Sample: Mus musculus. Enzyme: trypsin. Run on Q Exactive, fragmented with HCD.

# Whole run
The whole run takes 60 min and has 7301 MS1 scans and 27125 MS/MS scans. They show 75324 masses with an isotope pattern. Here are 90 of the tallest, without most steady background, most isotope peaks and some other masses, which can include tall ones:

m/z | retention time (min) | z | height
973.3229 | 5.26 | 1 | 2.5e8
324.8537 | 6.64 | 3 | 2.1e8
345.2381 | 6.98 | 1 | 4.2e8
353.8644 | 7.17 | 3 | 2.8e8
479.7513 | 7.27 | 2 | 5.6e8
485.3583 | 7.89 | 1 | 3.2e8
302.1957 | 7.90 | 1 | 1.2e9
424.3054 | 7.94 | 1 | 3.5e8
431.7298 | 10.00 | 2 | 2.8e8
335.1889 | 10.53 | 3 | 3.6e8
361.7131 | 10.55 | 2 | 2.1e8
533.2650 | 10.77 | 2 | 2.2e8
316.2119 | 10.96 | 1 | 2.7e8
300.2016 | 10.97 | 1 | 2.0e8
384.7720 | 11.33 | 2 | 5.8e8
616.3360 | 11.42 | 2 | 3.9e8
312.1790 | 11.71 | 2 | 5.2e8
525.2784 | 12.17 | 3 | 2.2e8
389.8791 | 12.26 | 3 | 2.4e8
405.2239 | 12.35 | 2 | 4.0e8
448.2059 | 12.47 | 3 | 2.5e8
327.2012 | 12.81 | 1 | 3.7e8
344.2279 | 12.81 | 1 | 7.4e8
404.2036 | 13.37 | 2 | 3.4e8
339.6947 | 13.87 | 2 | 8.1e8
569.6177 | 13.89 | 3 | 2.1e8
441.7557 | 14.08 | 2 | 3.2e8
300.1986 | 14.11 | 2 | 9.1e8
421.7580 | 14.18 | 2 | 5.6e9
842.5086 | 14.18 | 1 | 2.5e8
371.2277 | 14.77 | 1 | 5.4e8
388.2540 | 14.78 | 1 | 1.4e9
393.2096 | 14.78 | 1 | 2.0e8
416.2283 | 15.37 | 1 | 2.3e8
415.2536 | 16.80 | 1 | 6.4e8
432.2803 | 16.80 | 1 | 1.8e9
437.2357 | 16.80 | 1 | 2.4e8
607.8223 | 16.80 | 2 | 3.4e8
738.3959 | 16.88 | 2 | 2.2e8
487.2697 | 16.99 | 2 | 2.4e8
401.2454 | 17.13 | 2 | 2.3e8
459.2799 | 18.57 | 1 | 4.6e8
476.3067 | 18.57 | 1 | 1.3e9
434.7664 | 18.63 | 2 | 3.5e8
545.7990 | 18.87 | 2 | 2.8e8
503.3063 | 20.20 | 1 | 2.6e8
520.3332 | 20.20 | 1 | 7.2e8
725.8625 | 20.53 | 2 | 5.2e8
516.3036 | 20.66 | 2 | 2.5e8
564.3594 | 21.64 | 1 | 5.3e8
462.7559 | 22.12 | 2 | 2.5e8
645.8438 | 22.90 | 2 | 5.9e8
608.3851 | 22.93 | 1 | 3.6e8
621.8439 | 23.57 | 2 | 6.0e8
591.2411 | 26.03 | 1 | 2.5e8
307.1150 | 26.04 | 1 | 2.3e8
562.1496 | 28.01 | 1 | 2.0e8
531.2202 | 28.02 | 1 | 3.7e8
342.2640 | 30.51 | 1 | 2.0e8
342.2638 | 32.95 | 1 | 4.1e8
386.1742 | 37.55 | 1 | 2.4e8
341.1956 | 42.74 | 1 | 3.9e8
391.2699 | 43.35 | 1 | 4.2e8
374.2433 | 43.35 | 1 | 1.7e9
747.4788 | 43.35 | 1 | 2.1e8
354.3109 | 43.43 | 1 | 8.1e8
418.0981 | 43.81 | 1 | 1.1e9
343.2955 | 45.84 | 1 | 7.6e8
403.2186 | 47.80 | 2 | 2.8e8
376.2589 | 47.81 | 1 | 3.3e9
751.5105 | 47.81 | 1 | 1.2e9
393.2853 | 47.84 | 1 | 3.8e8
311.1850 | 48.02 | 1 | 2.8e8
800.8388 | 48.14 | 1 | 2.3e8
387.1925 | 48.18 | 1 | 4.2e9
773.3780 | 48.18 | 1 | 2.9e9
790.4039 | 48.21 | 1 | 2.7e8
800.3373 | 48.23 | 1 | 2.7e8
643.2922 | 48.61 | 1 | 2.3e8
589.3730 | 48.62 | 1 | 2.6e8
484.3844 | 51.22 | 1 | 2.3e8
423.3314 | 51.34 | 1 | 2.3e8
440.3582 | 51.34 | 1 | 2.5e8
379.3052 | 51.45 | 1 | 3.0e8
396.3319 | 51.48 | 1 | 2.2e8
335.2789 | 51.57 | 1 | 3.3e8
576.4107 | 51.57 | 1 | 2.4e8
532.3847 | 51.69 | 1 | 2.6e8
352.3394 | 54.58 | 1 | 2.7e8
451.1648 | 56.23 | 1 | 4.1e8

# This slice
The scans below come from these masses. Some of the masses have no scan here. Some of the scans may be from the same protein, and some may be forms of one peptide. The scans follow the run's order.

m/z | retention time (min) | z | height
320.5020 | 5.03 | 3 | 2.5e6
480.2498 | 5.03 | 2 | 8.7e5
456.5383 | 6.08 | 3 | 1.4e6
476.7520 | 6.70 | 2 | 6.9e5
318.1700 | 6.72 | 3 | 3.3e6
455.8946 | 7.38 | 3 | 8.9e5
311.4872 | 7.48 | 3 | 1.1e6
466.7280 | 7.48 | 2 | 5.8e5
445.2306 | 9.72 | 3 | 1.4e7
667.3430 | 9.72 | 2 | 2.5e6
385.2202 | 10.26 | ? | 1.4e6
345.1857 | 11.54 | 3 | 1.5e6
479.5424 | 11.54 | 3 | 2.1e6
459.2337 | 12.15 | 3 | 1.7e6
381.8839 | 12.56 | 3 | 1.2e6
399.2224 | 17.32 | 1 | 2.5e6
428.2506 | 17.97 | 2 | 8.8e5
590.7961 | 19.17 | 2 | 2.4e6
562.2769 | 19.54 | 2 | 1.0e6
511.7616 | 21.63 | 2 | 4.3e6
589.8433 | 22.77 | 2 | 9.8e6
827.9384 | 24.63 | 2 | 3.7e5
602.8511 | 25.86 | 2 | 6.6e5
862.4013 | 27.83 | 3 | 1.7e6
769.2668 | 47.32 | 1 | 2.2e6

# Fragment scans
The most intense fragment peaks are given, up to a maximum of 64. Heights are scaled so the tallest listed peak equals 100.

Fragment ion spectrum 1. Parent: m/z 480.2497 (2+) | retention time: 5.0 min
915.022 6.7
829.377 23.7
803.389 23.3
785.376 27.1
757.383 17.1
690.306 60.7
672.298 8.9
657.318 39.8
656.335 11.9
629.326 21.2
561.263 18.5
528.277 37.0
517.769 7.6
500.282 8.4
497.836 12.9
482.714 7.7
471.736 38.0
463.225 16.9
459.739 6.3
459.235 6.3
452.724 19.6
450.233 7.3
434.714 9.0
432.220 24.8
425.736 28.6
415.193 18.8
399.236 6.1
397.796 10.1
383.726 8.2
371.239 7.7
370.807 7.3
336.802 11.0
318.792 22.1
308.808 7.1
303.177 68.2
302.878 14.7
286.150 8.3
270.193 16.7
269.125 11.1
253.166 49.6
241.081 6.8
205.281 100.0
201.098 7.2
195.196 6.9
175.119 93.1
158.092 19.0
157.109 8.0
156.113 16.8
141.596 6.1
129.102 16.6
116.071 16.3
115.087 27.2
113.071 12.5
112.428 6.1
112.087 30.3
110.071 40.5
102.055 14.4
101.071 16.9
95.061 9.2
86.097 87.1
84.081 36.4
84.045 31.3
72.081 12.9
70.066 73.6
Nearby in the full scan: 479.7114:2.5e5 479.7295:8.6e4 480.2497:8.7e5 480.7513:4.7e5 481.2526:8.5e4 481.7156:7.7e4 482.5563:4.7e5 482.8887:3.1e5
Call: RLEEEQR (prob. 98%)
Fragment annotation: 175.12 -> y1 | 303.18 -> y2 | 432.22 -> y3 | 561.26 -> y4 | 690.31 -> y5 | 803.39 -> y6 | 270.19 -> b2 | 399.24 -> b3 | 528.28 -> b4 | 657.32 -> b5 | 785.38 -> b6 | 157.11 -> y1-H2O | 158.09 -> y1-NH3 | 286.15 -> y2-NH3 | 415.19 -> y3-NH3 | 672.30 -> y5-H2O | 253.17 -> b2-NH3 | 371.24 -> a3 | 500.28 -> a4 | 629.33 -> a5 | 757.38 -> a6 | 471.74 -> prec-NH3(2+) | 84.05 -> imm(E-H2O) | 86.10 -> imm(L/I) | 101.07 -> imm(Q) | 102.06 -> imm(E) | 112.09 -> imm(R-NH3)

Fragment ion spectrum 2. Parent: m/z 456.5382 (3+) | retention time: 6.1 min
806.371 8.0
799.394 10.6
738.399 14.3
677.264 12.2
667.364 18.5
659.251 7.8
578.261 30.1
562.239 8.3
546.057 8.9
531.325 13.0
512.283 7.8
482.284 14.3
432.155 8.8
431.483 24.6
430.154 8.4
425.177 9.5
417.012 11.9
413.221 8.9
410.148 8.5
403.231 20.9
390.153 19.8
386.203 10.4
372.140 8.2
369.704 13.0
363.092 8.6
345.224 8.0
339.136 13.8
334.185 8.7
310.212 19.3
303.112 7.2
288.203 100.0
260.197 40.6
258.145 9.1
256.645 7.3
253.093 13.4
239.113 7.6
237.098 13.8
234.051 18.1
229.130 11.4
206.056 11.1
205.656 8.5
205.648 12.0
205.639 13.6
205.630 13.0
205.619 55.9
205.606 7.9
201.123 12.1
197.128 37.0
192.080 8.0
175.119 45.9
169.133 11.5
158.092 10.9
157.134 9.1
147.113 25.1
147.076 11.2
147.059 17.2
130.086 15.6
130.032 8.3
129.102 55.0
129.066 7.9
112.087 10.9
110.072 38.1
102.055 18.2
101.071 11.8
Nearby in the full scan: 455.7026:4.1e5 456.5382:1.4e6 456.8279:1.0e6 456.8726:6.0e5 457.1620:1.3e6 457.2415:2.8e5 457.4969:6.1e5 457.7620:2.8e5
Call: DHHTADLC[+71.0371]QEK (prob. 75%)
Fragment annotation: 147.11 -> y1 | 578.26 -> y4 | 806.37 -> y6 | 253.09 -> b2 | 390.15 -> b3 | 562.24 -> b5 | 677.26 -> b6 | 339.14 -> b6(2+) | 129.10 -> y1-H2O | 130.09 -> y1-NH3 | 258.15 -> y2-H2O | 386.20 -> y3-H2O | 372.14 -> b3-H2O | 237.10 -> b4-H2O(2+) | 659.25 -> b6-H2O | 425.18 -> HTAD internal | 432.16 -> C[+71.0371]QE internal | 101.07 -> imm(Q) | 102.06 -> imm(E) | 110.07 -> imm(H)

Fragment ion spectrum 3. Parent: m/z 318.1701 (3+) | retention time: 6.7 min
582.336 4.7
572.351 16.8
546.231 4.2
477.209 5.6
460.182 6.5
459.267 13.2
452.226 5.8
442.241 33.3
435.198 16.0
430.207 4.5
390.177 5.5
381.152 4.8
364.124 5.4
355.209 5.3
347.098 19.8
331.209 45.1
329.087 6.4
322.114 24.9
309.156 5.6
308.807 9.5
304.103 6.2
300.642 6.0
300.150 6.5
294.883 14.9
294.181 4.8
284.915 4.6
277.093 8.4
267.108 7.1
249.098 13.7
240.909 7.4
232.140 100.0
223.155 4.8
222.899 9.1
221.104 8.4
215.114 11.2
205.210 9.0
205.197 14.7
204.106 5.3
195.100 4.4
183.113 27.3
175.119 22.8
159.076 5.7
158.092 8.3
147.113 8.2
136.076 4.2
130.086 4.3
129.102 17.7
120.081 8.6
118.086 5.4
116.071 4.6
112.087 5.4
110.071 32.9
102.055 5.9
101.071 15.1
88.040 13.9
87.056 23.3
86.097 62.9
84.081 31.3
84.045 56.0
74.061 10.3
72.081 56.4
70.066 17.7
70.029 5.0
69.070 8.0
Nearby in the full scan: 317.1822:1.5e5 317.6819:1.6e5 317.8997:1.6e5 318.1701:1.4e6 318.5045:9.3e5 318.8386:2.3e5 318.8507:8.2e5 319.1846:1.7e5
Call: NEHIQVGR (prob. 99%)
Fragment annotation: 175.12 -> y1 | 232.14 -> y2 | 331.21 -> y3 | 459.27 -> y4 | 572.35 -> y5 | 355.21 -> y6(2+) | 381.15 -> b3 | 158.09 -> y1-NH3 | 215.11 -> y2-NH3 | 442.24 -> y4-NH3 | 364.12 -> b3-NH3 | 477.21 -> b4-NH3 | 87.06 -> a1 | 249.10 -> EH-H2O internal | 267.11 -> EH internal | 72.08 -> imm(V) | 84.05 -> imm(E-H2O) | 86.10 -> imm(L/I) | 101.07 -> imm(Q) | 102.06 -> imm(E) | 110.07 -> imm(H) | 112.09 -> imm(R-NH3)

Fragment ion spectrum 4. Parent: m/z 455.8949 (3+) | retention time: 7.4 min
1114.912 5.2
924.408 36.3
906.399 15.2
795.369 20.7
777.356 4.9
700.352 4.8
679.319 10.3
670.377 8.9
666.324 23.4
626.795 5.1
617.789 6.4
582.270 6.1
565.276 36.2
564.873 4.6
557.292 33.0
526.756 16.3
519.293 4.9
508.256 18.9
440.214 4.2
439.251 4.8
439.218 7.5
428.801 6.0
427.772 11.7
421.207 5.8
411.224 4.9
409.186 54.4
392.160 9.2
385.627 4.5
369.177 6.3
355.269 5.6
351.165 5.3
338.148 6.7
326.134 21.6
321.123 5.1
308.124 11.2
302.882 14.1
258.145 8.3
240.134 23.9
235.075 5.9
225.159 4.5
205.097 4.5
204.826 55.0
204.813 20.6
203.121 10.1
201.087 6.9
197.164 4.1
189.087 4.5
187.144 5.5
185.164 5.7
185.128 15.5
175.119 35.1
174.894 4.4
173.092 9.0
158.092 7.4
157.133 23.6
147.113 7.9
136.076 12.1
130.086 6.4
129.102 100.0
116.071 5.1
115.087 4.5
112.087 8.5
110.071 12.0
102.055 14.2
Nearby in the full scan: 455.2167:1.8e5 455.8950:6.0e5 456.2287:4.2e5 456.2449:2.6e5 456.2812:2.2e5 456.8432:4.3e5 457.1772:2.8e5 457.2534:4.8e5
Call: LAEKEETGVAM[+31.9898]R (prob. 90%)
Fragment annotation: 175.12 -> y1 | 338.15 -> y2 | 409.19 -> y3 | 205.10 -> y3(2+) | 508.26 -> y4 | 565.28 -> y5 | 666.32 -> y6 | 795.37 -> y7 | 924.41 -> y8 | 526.76 -> y9(2+) | 626.80 -> y11(2+) | 185.13 -> b2 | 700.35 -> b6 | 158.09 -> y1-NH3 | 321.12 -> y2-NH3 | 392.16 -> y3-NH3 | 777.36 -> y7-H2O | 906.40 -> y8-H2O | 582.27 -> y10-H2O(2+) | 617.79 -> y11-H2O(2+) | 157.13 -> a2 | 173.09 -> AE-CO internal | 201.09 -> AE internal | 235.08 -> AM[+31.9898] internal | 240.13 -> EK-H2O internal | 258.15 -> EK internal | 102.06 -> imm(E) | 112.09 -> imm(R-NH3)

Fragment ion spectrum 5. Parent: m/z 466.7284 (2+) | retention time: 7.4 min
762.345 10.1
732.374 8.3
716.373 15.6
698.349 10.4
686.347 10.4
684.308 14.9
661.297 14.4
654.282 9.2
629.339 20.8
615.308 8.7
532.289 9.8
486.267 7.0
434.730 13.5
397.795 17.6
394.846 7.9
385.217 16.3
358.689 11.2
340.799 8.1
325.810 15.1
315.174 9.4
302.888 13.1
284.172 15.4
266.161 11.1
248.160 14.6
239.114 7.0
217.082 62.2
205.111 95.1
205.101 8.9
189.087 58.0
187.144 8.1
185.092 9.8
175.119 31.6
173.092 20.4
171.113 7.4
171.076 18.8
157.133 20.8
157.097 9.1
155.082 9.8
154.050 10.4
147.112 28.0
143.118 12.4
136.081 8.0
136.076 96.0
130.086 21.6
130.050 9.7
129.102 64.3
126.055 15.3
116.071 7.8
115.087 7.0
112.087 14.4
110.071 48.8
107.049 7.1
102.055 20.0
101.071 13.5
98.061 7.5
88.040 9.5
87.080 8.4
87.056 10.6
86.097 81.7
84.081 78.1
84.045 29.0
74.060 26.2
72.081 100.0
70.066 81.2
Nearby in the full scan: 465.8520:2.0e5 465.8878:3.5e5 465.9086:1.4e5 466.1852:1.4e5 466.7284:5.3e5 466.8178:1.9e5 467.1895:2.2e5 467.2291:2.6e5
Call: SESPFTHK (prob. 99%)
Fragment annotation: 147.11 -> y1 | 284.17 -> y2 | 385.22 -> y3 | 532.29 -> y4 | 629.34 -> y5 | 315.17 -> y5(2+) | 716.37 -> y6 | 358.69 -> y6(2+) | 217.08 -> b2 | 129.10 -> y1-H2O | 130.09 -> y1-NH3 | 266.16 -> y2-H2O | 189.09 -> a2 | 70.07 -> imm(P) | 74.06 -> imm(T) | 84.05 -> imm(E-H2O) | 84.08 -> imm(K-NH3) | 102.06 -> imm(E) | 110.07 -> imm(H)

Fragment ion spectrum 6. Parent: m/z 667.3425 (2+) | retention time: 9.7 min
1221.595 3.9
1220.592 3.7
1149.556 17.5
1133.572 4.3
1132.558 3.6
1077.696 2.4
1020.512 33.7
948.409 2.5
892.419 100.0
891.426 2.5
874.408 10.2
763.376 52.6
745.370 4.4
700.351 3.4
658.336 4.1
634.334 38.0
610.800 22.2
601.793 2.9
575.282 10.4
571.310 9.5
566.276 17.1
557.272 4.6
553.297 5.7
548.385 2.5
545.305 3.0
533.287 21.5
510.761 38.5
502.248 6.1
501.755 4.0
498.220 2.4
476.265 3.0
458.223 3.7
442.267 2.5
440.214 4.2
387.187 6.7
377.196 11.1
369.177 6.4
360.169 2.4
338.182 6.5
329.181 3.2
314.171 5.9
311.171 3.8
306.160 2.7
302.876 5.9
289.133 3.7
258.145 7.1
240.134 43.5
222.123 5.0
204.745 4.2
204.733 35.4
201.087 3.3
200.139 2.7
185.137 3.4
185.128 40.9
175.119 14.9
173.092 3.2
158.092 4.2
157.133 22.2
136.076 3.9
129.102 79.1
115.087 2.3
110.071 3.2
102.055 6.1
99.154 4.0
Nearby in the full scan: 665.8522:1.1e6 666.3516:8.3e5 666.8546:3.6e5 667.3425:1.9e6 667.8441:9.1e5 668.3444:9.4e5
Relative to scan 4, the neutral mass is about 31.99 Da lighter. The peaks in common include that scan's b2, b6 and y1. Shifted by that mass: that scan's y2 to 306.16, y3 to 377.20, y4 to 476.27, y5 to 533.29, y6 to 634.33.
Call: LAEKEETGVAMR (prob. 99%)
Fragment annotation: 175.12 -> y1 | 306.16 -> y2 | 377.20 -> y3 | 476.27 -> y4 | 533.29 -> y5 | 634.33 -> y6 | 763.38 -> y7 | 892.42 -> y8 | 1020.51 -> y9 | 510.76 -> y9(2+) | 1149.56 -> y10 | 575.28 -> y10(2+) | 1220.59 -> y11 | 610.80 -> y11(2+) | 185.13 -> b2 | 314.17 -> b3 | 442.27 -> b4 | 571.31 -> b5 | 700.35 -> b6 | 158.09 -> y1-NH3 | 289.13 -> y2-NH3 | 360.17 -> y3-NH3 | 745.37 -> y7-H2O | 874.41 -> y8-H2O | 501.76 -> y9-H2O(2+) | 502.25 -> y9-NH3(2+) | 566.28 -> y10-H2O(2+) | 601.79 -> y11-H2O(2+) | 553.30 -> b5-H2O | 157.13 -> a2 | 658.34 -> prec-H2O(2+) | 173.09 -> AE-CO internal | 201.09 -> AE internal | 240.13 -> EK-H2O internal | 258.15 -> EK internal | 311.17 -> AEK-H2O internal | 329.18 -> AEK internal | 369.18 -> EKE-H2O internal | 387.19 -> EKE internal | 458.22 -> AEKE internal | 102.06 -> imm(E) | 1221.60 -> y11 isotope

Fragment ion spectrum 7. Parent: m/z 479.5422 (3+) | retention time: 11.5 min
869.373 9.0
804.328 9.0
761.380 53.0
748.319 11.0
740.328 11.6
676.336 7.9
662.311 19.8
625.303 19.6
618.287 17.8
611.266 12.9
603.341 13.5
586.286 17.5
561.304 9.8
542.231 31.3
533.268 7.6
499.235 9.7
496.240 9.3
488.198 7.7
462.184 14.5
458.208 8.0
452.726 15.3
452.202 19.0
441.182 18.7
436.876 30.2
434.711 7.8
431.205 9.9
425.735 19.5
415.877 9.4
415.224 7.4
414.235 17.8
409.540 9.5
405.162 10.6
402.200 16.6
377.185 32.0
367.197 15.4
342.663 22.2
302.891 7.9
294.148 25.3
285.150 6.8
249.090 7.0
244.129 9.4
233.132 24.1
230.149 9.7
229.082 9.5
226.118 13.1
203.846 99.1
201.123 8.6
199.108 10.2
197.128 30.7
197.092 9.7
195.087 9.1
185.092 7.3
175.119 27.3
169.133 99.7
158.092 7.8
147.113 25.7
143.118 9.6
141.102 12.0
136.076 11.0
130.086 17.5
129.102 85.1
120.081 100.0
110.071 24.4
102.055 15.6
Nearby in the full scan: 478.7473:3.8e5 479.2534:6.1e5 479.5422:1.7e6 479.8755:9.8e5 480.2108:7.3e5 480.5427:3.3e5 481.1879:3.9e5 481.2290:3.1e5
Call: M[+15.9949]LDKEDFTMM[+31.9898]K (prob. 45%); alternatively M[+15.9949]LDKEDFTM[+31.9898]MK (prob. 30%)
These differ only in where the modification sits.
Fragment annotation for the leading candidate: 147.11 -> y1 | 441.18 -> y3 | 542.23 -> y4 | 804.33 -> y6 | 748.32 -> b6 | 129.10 -> y1-H2O | 130.09 -> y1-NH3 | 197.13 -> b2-CH4SO | 233.13 -> a2 | 458.21 -> prec-CH4SO(3+) | 102.06 -> imm(E) | 120.08 -> imm(F)

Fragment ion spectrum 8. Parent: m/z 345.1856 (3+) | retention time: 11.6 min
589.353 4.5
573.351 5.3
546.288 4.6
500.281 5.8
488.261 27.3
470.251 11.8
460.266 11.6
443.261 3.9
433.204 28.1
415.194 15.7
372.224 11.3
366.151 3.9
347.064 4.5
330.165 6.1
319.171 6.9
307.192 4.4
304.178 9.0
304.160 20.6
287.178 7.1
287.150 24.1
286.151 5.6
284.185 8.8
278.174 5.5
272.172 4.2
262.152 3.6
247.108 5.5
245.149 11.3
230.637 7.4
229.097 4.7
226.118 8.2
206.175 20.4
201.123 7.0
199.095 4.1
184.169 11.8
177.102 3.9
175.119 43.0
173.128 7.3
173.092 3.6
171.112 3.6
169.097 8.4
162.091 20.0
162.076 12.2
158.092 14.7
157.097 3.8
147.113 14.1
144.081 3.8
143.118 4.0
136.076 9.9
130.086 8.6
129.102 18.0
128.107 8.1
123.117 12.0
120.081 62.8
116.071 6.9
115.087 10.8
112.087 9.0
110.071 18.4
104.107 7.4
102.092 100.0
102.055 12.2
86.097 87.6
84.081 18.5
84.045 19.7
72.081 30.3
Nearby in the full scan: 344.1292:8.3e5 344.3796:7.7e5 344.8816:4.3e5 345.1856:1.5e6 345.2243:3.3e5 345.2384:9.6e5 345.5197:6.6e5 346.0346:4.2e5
Call: FRPSLEER (prob. 99%)
Fragment annotation: 175.12 -> y1 | 304.16 -> y2 | 433.20 -> y3 | 546.29 -> y4 | 304.18 -> b2 | 488.26 -> b4 | 158.09 -> y1-NH3 | 286.15 -> y2-H2O | 415.19 -> y3-H2O | 287.15 -> b2-NH3 | 144.08 -> b2-NH3(2+) | 470.25 -> b4-H2O | 460.27 -> a4 | 330.17 -> SLE internal | 84.05 -> imm(E-H2O) | 86.10 -> imm(L/I) | 102.06 -> imm(E) | 112.09 -> imm(R-NH3) | 120.08 -> imm(F)

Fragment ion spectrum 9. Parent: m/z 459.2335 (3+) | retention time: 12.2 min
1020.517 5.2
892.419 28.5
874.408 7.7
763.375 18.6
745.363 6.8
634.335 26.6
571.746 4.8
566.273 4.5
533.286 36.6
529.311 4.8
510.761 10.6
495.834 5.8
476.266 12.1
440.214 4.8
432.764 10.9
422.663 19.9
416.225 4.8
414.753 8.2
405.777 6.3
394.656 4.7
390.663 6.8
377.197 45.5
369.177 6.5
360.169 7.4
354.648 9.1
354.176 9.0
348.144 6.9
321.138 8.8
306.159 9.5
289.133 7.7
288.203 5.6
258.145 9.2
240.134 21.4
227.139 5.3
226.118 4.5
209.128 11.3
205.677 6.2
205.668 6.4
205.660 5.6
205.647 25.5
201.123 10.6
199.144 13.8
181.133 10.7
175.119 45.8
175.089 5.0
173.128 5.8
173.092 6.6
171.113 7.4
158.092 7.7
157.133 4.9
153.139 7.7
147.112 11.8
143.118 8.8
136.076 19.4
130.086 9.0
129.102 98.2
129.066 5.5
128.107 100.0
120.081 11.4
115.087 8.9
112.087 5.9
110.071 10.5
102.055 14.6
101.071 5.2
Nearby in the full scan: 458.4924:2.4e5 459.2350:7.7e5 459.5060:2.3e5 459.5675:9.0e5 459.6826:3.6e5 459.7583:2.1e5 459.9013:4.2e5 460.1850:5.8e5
Against scan 6, the neutral mass is about 42.01 Da heavier. The peaks in common include that scan's y3, y4, y5, y6, y7, y8, y9 and y9(2+). Moved by the same mass: scan 6's b2 to 227.14.
Call: [+42.0106]-LAEKEETGVAMR (prob. 90%)
Fragment annotation: 175.12 -> y1 | 306.16 -> y2 | 377.20 -> y3 | 476.27 -> y4 | 533.29 -> y5 | 634.34 -> y6 | 763.38 -> y7 | 892.42 -> y8 | 1020.52 -> y9 | 510.76 -> y9(2+) | 227.14 -> b2 | 158.09 -> y1-NH3 | 289.13 -> y2-NH3 | 360.17 -> y3-NH3 | 745.36 -> y7-H2O | 874.41 -> y8-H2O | 566.27 -> y10-H2O(2+) | 209.13 -> b2-H2O | 128.11 -> a1 | 199.14 -> a2 | 143.12 -> VA-CO internal | 171.11 -> VA internal | 240.13 -> EK-H2O internal | 258.15 -> EK internal | 102.06 -> imm(E) | 112.09 -> imm(R-NH3)

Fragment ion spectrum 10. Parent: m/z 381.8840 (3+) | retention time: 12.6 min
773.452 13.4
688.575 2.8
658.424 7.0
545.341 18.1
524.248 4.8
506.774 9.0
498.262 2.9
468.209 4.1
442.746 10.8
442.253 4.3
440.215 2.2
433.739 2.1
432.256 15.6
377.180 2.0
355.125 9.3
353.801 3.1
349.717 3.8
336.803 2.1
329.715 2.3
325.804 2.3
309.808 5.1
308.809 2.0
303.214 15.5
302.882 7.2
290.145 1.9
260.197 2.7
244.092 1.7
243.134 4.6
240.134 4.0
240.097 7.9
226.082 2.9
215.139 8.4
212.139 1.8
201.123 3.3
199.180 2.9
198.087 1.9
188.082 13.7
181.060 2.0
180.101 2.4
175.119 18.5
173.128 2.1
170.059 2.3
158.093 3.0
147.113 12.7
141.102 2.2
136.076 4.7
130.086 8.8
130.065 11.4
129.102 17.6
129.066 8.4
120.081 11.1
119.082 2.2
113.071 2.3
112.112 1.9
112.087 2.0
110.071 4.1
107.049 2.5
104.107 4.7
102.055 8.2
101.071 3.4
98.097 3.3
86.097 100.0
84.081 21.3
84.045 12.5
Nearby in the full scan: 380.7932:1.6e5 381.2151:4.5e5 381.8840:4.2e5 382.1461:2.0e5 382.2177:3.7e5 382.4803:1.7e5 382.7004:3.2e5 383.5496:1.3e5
Call: IEQDLLEKR (prob. 99%)
Fragment annotation: 175.12 -> y1 | 303.21 -> y2 | 432.26 -> y3 | 545.34 -> y4 | 658.42 -> y5 | 329.72 -> y5(2+) | 773.45 -> y6 | 243.13 -> b2 | 158.09 -> y1-NH3 | 442.25 -> y7-H2O(2+) | 442.75 -> y7-NH3(2+) | 506.77 -> y8-H2O(2+) | 468.21 -> b4-H2O | 215.14 -> a2 | 244.09 -> QD internal | 84.05 -> imm(E-H2O) | 84.08 -> imm(K-NH3) | 86.10 -> imm(L/I) | 101.07 -> imm(Q) | 102.06 -> imm(E) | 112.09 -> imm(R-NH3)

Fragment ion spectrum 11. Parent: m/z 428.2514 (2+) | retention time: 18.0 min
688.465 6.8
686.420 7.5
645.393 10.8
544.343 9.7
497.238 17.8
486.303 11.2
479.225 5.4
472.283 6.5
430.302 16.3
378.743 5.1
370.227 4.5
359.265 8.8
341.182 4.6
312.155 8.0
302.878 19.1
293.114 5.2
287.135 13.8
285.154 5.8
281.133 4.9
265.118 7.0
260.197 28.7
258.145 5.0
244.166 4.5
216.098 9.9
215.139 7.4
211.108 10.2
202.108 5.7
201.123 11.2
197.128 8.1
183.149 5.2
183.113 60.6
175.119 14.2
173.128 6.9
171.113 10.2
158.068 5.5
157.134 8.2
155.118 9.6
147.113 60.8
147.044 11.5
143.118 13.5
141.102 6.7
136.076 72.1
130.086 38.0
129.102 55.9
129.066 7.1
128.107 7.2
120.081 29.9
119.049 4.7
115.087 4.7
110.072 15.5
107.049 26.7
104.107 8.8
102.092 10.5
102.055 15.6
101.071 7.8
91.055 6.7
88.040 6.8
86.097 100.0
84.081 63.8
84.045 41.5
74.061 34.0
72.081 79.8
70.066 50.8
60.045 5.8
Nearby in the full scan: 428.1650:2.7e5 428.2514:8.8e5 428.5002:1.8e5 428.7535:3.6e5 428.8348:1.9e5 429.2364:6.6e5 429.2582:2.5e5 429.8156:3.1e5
Call: [-17.0265]-QVTNAVLK (prob. 99%)
Fragment annotation: 147.11 -> y1 | 260.20 -> y2 | 359.27 -> y3 | 430.30 -> y4 | 544.34 -> y5 | 645.39 -> y6 | 211.11 -> b2 | 312.16 -> b3 | 497.24 -> b5 | 129.10 -> y1-H2O | 130.09 -> y1-NH3 | 479.23 -> b5-H2O | 84.05 -> a1 | 183.11 -> a2 | 143.12 -> AV-CO internal | 171.11 -> AV internal | 173.13 -> VT-CO internal | 201.12 -> VT internal | 216.10 -> TN internal | 285.15 -> NAV internal | 287.14 -> TNA internal | 72.08 -> imm(V) | 74.06 -> imm(T) | 84.08 -> imm(K-NH3) | 86.10 -> imm(L/I) | 101.07 -> imm(Q)

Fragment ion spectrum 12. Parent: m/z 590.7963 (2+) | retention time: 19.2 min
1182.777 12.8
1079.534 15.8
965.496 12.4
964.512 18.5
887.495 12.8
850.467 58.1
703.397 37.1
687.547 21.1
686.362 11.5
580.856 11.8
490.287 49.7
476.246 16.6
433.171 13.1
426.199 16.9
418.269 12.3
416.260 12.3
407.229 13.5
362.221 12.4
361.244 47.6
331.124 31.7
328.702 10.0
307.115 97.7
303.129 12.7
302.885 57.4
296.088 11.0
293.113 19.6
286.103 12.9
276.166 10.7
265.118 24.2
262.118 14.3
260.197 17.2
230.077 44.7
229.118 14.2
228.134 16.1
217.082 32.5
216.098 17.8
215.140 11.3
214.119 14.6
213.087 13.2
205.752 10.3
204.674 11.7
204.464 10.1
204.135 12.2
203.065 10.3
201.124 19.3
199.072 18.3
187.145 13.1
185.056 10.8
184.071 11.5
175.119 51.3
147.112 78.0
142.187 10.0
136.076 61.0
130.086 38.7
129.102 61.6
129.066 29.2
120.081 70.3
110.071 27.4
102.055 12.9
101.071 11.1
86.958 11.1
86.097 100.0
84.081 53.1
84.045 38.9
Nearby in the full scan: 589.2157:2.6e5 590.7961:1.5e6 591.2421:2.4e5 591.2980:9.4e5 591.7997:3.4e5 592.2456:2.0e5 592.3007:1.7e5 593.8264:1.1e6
Call: TN[+0.9840]NFNVETLK (prob. 55%); alternatively TNN[+0.9840]FNVETLK (prob. 45%)
These differ only in where the modification sits.
Fragment annotation for the leading candidate: 147.11 -> y1 | 260.20 -> y2 | 361.24 -> y3 | 490.29 -> y4 | 703.40 -> y6 | 850.47 -> y7 | 964.51 -> y8 | 1079.53 -> y9 | 217.08 -> b2 | 331.12 -> b3 | 129.10 -> y1-H2O | 130.09 -> y1-NH3 | 199.07 -> b2-H2O | 303.13 -> a3 | 84.05 -> imm(E-H2O) | 84.08 -> imm(K-NH3) | 86.10 -> imm(L/I) | 102.06 -> imm(E) | 120.08 -> imm(F)

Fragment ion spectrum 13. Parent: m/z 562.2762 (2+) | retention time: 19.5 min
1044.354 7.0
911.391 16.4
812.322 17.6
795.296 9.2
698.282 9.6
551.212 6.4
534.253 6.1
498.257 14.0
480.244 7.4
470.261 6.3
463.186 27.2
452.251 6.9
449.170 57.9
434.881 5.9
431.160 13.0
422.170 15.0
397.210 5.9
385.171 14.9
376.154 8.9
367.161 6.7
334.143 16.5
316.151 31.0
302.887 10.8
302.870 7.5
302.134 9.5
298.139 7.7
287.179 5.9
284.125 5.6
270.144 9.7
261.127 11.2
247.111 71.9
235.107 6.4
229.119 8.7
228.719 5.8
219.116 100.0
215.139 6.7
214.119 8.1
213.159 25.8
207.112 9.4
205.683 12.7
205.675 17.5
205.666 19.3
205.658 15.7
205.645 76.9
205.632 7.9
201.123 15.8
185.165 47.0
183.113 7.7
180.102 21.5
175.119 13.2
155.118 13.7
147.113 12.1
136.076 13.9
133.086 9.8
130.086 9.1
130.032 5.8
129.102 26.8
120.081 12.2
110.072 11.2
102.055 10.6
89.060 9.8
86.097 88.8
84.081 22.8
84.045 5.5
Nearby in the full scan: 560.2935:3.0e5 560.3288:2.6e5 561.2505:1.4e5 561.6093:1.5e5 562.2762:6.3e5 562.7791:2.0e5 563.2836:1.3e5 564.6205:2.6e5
Call: LVVNFQ[+0.9840]C[+57.0215]DK (prob. 95%)
Fragment annotation: 147.11 -> y1 | 422.17 -> y3 | 551.21 -> y4 | 698.28 -> y5 | 812.32 -> y6 | 911.39 -> y7 | 213.16 -> b2 | 129.10 -> y1-H2O | 130.09 -> y1-NH3 | 795.30 -> y6-NH3 | 185.17 -> a2 | 84.08 -> imm(K-NH3) | 86.10 -> imm(L/I) | 120.08 -> imm(F)

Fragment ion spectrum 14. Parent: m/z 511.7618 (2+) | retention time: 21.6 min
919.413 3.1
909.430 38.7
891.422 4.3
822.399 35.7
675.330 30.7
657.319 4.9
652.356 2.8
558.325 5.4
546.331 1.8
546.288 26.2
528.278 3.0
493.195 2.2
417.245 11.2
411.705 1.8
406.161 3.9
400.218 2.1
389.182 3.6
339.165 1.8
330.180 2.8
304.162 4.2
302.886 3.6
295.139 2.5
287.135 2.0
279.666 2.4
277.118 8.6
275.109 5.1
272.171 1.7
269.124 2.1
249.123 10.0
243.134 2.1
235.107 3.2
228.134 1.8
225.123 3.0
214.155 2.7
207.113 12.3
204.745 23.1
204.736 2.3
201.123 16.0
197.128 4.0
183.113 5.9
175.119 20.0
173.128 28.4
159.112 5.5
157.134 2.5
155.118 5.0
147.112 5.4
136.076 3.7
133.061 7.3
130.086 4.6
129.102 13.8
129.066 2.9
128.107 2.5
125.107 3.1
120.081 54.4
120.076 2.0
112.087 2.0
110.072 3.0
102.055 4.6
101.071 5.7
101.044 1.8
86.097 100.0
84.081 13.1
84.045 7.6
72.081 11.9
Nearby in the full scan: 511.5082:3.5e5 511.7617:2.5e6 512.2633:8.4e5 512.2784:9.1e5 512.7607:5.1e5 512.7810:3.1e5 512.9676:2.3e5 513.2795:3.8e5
Call: LSFEEIER (prob. 99%)
Fragment annotation: 175.12 -> y1 | 304.16 -> y2 | 417.25 -> y3 | 546.29 -> y4 | 675.33 -> y5 | 822.40 -> y6 | 411.71 -> y6(2+) | 909.43 -> y7 | 201.12 -> b2 | 287.14 -> y2-NH3 | 400.22 -> y3-NH3 | 528.28 -> y4-H2O | 657.32 -> y5-H2O | 891.42 -> y7-H2O | 183.11 -> b2-H2O | 330.18 -> b3-H2O | 173.13 -> a2 | 207.11 -> SF-CO internal | 225.12 -> EI-H2O internal | 235.11 -> SF internal | 243.13 -> EI internal | 249.12 -> FE-CO internal | 277.12 -> FE internal | 406.16 -> FEE internal | 493.20 -> SFEE internal | 84.05 -> imm(E-H2O) | 86.10 -> imm(L/I) | 102.06 -> imm(E) | 112.09 -> imm(R-NH3) | 120.08 -> imm(F)

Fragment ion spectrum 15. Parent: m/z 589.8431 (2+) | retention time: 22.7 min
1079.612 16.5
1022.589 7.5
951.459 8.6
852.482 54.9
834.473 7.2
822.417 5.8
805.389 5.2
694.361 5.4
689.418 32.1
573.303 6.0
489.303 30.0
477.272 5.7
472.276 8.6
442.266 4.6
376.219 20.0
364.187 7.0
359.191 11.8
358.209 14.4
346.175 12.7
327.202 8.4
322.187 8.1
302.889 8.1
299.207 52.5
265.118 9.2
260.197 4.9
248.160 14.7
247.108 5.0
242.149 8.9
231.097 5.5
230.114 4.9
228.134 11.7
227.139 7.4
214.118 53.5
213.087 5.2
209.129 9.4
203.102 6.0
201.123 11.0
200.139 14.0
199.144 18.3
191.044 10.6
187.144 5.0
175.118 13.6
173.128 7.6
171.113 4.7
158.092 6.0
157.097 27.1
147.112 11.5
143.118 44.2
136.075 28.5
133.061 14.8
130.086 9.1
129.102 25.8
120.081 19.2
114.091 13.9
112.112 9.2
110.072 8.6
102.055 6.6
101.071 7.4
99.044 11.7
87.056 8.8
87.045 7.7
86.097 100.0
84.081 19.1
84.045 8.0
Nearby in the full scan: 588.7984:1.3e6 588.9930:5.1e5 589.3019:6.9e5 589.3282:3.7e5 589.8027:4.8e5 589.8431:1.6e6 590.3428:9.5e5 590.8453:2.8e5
Call: VGGIYTVLQTK (prob. 99%)
Fragment annotation: 147.11 -> y1 | 248.16 -> y2 | 376.22 -> y3 | 489.30 -> y4 | 689.42 -> y6 | 852.48 -> y7 | 1022.59 -> y9 | 1079.61 -> y10 | 157.10 -> b2 | 214.12 -> b3 | 327.20 -> b4 | 130.09 -> y1-NH3 | 358.21 -> y3-H2O | 359.19 -> y3-NH3 | 472.28 -> y4-NH3 | 834.47 -> y7-H2O | 573.30 -> b6-H2O | 129.10 -> a2 | 299.21 -> a4 | 143.12 -> GI-CO internal | 171.11 -> GI internal | 173.13 -> TV-CO internal | 201.12 -> TV internal | 228.13 -> GGI internal | 230.11 -> QT internal | 242.15 -> LQ internal | 247.11 -> YT-H2O internal | 265.12 -> YT internal | 346.18 -> YTV-H2O internal | 364.19 -> YTV internal | 442.27 -> TVLQ internal | 477.27 -> IYTV internal | 84.05 -> imm(Q-NH3) | 84.08 -> imm(K-NH3) | 86.10 -> imm(L/I) | 101.07 -> imm(Q) | 136.08 -> imm(Y)

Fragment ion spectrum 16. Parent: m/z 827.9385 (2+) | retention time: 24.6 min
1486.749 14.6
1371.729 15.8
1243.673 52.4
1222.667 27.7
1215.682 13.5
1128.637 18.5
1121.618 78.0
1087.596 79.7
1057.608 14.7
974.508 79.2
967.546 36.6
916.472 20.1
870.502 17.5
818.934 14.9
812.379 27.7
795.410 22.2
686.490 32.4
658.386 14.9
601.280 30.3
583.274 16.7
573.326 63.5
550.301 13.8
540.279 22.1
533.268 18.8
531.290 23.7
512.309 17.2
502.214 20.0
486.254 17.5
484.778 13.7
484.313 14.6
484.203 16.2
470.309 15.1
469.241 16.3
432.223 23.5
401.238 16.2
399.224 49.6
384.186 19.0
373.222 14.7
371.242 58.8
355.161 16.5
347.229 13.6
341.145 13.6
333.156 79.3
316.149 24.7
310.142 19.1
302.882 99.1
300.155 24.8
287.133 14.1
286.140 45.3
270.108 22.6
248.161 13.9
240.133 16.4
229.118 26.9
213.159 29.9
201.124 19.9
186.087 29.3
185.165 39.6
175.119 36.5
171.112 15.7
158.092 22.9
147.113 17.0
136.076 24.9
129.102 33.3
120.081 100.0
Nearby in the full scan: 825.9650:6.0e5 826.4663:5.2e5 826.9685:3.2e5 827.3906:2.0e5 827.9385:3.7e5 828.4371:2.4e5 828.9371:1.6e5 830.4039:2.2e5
Call: APN[+0.9840]GAGVLGSC[+57.0215]SLVPVR (prob. 85%)
Fragment annotation: 175.12 -> y1 | 371.24 -> y3 | 470.31 -> y4 | 974.51 -> y9 | 1087.60 -> y10 | 1243.67 -> y12 | 1371.73 -> y14 | 1486.75 -> y15 | 341.15 -> b4 | 158.09 -> y1-NH3 | 818.93 -> prec-H2O(2+) | 186.09 -> GAG internal | 270.11 -> PN[+0.9840]G internal

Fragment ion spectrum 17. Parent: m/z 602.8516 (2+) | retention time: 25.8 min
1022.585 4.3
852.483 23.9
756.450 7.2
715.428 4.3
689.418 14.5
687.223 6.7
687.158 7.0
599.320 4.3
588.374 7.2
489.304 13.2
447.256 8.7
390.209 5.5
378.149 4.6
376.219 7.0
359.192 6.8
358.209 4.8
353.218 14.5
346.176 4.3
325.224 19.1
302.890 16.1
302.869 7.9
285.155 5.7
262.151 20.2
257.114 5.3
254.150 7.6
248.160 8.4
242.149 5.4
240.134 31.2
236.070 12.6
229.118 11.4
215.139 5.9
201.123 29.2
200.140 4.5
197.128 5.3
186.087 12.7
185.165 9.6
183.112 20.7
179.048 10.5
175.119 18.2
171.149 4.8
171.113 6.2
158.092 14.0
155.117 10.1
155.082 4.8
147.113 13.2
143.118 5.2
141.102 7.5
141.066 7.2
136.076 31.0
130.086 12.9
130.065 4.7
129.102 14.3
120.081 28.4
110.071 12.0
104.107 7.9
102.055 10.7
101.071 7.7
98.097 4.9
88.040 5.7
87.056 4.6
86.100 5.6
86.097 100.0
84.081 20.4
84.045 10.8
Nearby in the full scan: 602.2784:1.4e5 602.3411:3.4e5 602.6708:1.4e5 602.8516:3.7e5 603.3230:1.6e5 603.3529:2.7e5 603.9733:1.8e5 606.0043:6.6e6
Compared with scan 15, this peptide measures about 26.02 Da heavier. Shared peaks include that scan's y1, y2, y3, y4, y6, y7 and y9. Moved by the same mass: that scan's b2 to 183.11, b3 to 240.13, b4 to 353.22.
Call: [+26.0157]-VGGIYTVLQTK (prob. 90%)
Fragment annotation: 147.11 -> y1 | 248.16 -> y2 | 376.22 -> y3 | 489.30 -> y4 | 588.37 -> y5 | 689.42 -> y6 | 852.48 -> y7 | 1022.59 -> y9 | 183.11 -> b2 | 240.13 -> b3 | 353.22 -> b4 | 129.10 -> y1-H2O | 130.09 -> y1-NH3 | 358.21 -> y3-H2O | 359.19 -> y3-NH3 | 599.32 -> b6-H2O | 98.10 -> a1 | 155.12 -> a2 | 325.22 -> a4 | 143.12 -> GI-CO internal | 171.11 -> GI internal | 201.12 -> TV internal | 242.15 -> LQ internal | 84.05 -> imm(Q-NH3) | 84.08 -> imm(K-NH3) | 86.10 -> imm(L/I) | 101.07 -> imm(Q) | 136.08 -> imm(Y)

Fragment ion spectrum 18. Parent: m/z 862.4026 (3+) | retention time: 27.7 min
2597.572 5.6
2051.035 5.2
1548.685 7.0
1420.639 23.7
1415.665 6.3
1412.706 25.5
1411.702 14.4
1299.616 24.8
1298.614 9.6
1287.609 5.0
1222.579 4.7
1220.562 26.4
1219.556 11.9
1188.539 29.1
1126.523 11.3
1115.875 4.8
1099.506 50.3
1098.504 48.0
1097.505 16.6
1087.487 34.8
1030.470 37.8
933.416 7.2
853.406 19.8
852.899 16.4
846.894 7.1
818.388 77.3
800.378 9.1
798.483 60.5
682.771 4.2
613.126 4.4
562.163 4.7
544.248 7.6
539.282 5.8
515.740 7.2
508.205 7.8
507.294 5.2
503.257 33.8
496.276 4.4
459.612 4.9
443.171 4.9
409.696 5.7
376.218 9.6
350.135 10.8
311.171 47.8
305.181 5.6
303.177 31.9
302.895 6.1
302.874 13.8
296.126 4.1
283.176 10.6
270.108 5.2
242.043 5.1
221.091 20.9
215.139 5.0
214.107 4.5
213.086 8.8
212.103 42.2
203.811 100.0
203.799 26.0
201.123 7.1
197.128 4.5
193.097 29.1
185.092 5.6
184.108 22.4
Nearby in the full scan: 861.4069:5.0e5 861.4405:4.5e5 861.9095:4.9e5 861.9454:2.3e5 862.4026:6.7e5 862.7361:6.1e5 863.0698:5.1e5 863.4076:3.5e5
Call: GYEASVDSLTFGAVTGPDPSEEAGTK (prob. 90%)
Fragment annotation: 305.18 -> y3 | 376.22 -> y4 | 818.39 -> y8 | 409.70 -> y8(2+) | 933.42 -> y9 | 1030.47 -> y10 | 515.74 -> y10(2+) | 1087.49 -> y11 | 544.25 -> y11(2+) | 1188.54 -> y12 | 1287.61 -> y13 | 1415.67 -> y15 | 221.09 -> b2 | 350.14 -> b3 | 508.21 -> b5 | 800.38 -> y8-H2O | 193.10 -> a2 | 270.11 -> GPD internal

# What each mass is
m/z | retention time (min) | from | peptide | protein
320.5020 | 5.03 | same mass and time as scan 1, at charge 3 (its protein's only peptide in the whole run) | RLEEEQR | Ccdc66 (or a close relative) (rests on one peptide)
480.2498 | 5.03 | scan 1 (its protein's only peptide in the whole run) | RLEEEQR | Ccdc66 (or a close relative) (rests on one peptide)
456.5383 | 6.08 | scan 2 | DHHTADLC[+71.0371]QEK (uncertain) | Tgm2, if the peptide is right
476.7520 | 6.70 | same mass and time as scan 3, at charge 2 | NEHIQVGR | Dnajc10
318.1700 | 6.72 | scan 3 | NEHIQVGR | Dnajc10
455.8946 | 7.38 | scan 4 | LAEKEETGVAM[+31.9898]R | Tgm2
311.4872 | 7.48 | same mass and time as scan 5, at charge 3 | SESPFTHK | Nexn
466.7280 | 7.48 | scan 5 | SESPFTHK | Nexn
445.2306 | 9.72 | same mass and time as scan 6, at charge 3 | LAEKEETGVAMR | Tgm2
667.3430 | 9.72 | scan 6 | LAEKEETGVAMR | Tgm2
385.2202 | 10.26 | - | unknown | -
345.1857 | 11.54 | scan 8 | FRPSLEER | Ctnna1 (or a close relative)
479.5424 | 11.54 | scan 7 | M[+15.9949]LDKEDFTMM[+31.9898]K (only a guess) | Gys1, if the peptide is right
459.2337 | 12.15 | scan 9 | [+42.0106]-LAEKEETGVAMR | Tgm2
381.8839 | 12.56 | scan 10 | IEQDLLEKR | Nexn
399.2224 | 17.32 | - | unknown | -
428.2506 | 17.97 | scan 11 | [-17.0265]-QVTNAVLK | Cul1
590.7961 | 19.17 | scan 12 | TN[+0.9840]NFNVETLK (site uncertain) | Gys1 (or a close relative)
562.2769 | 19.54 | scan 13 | LVVNFQ[+0.9840]C[+57.0215]DK | Tgm2
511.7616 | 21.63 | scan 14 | LSFEEIER | Nexn
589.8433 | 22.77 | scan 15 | VGGIYTVLQTK | Gys1
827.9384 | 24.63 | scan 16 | APN[+0.9840]GAGVLGSC[+57.0215]SLVPVR | Epb42
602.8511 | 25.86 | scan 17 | [+26.0157]-VGGIYTVLQTK | Gys1
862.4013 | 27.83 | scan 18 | GYEASVDSLTFGAVTGPDPSEEAGTK | Tgm2
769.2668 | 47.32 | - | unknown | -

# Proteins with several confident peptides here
- Scans 4, 6, 9, 13 and 18: 3 peptides of Protein-glutamine gamma-glutamyltransferase 2 (Tgm2, P21981). These scans cover residues 49-74, 465-476 and 663-671 of its 686 residues. Scan 2 may belong here too.
- Scans 5, 10 and 14: 3 peptides of Nexilin (Nexn, Q7TPW1). These scans cover residues 65-73, 243-250 and 434-441 of its 607 residues.
- Scans 12, 15 and 17: 2 peptides of Glycogen [starch] synthase, muscle (Gys1, Q9Z1E4). These scans cover residues 40-50 and 372-381 of its 738 residues. 1 of the peptides could also come from a close relative. Scan 7 may belong here too.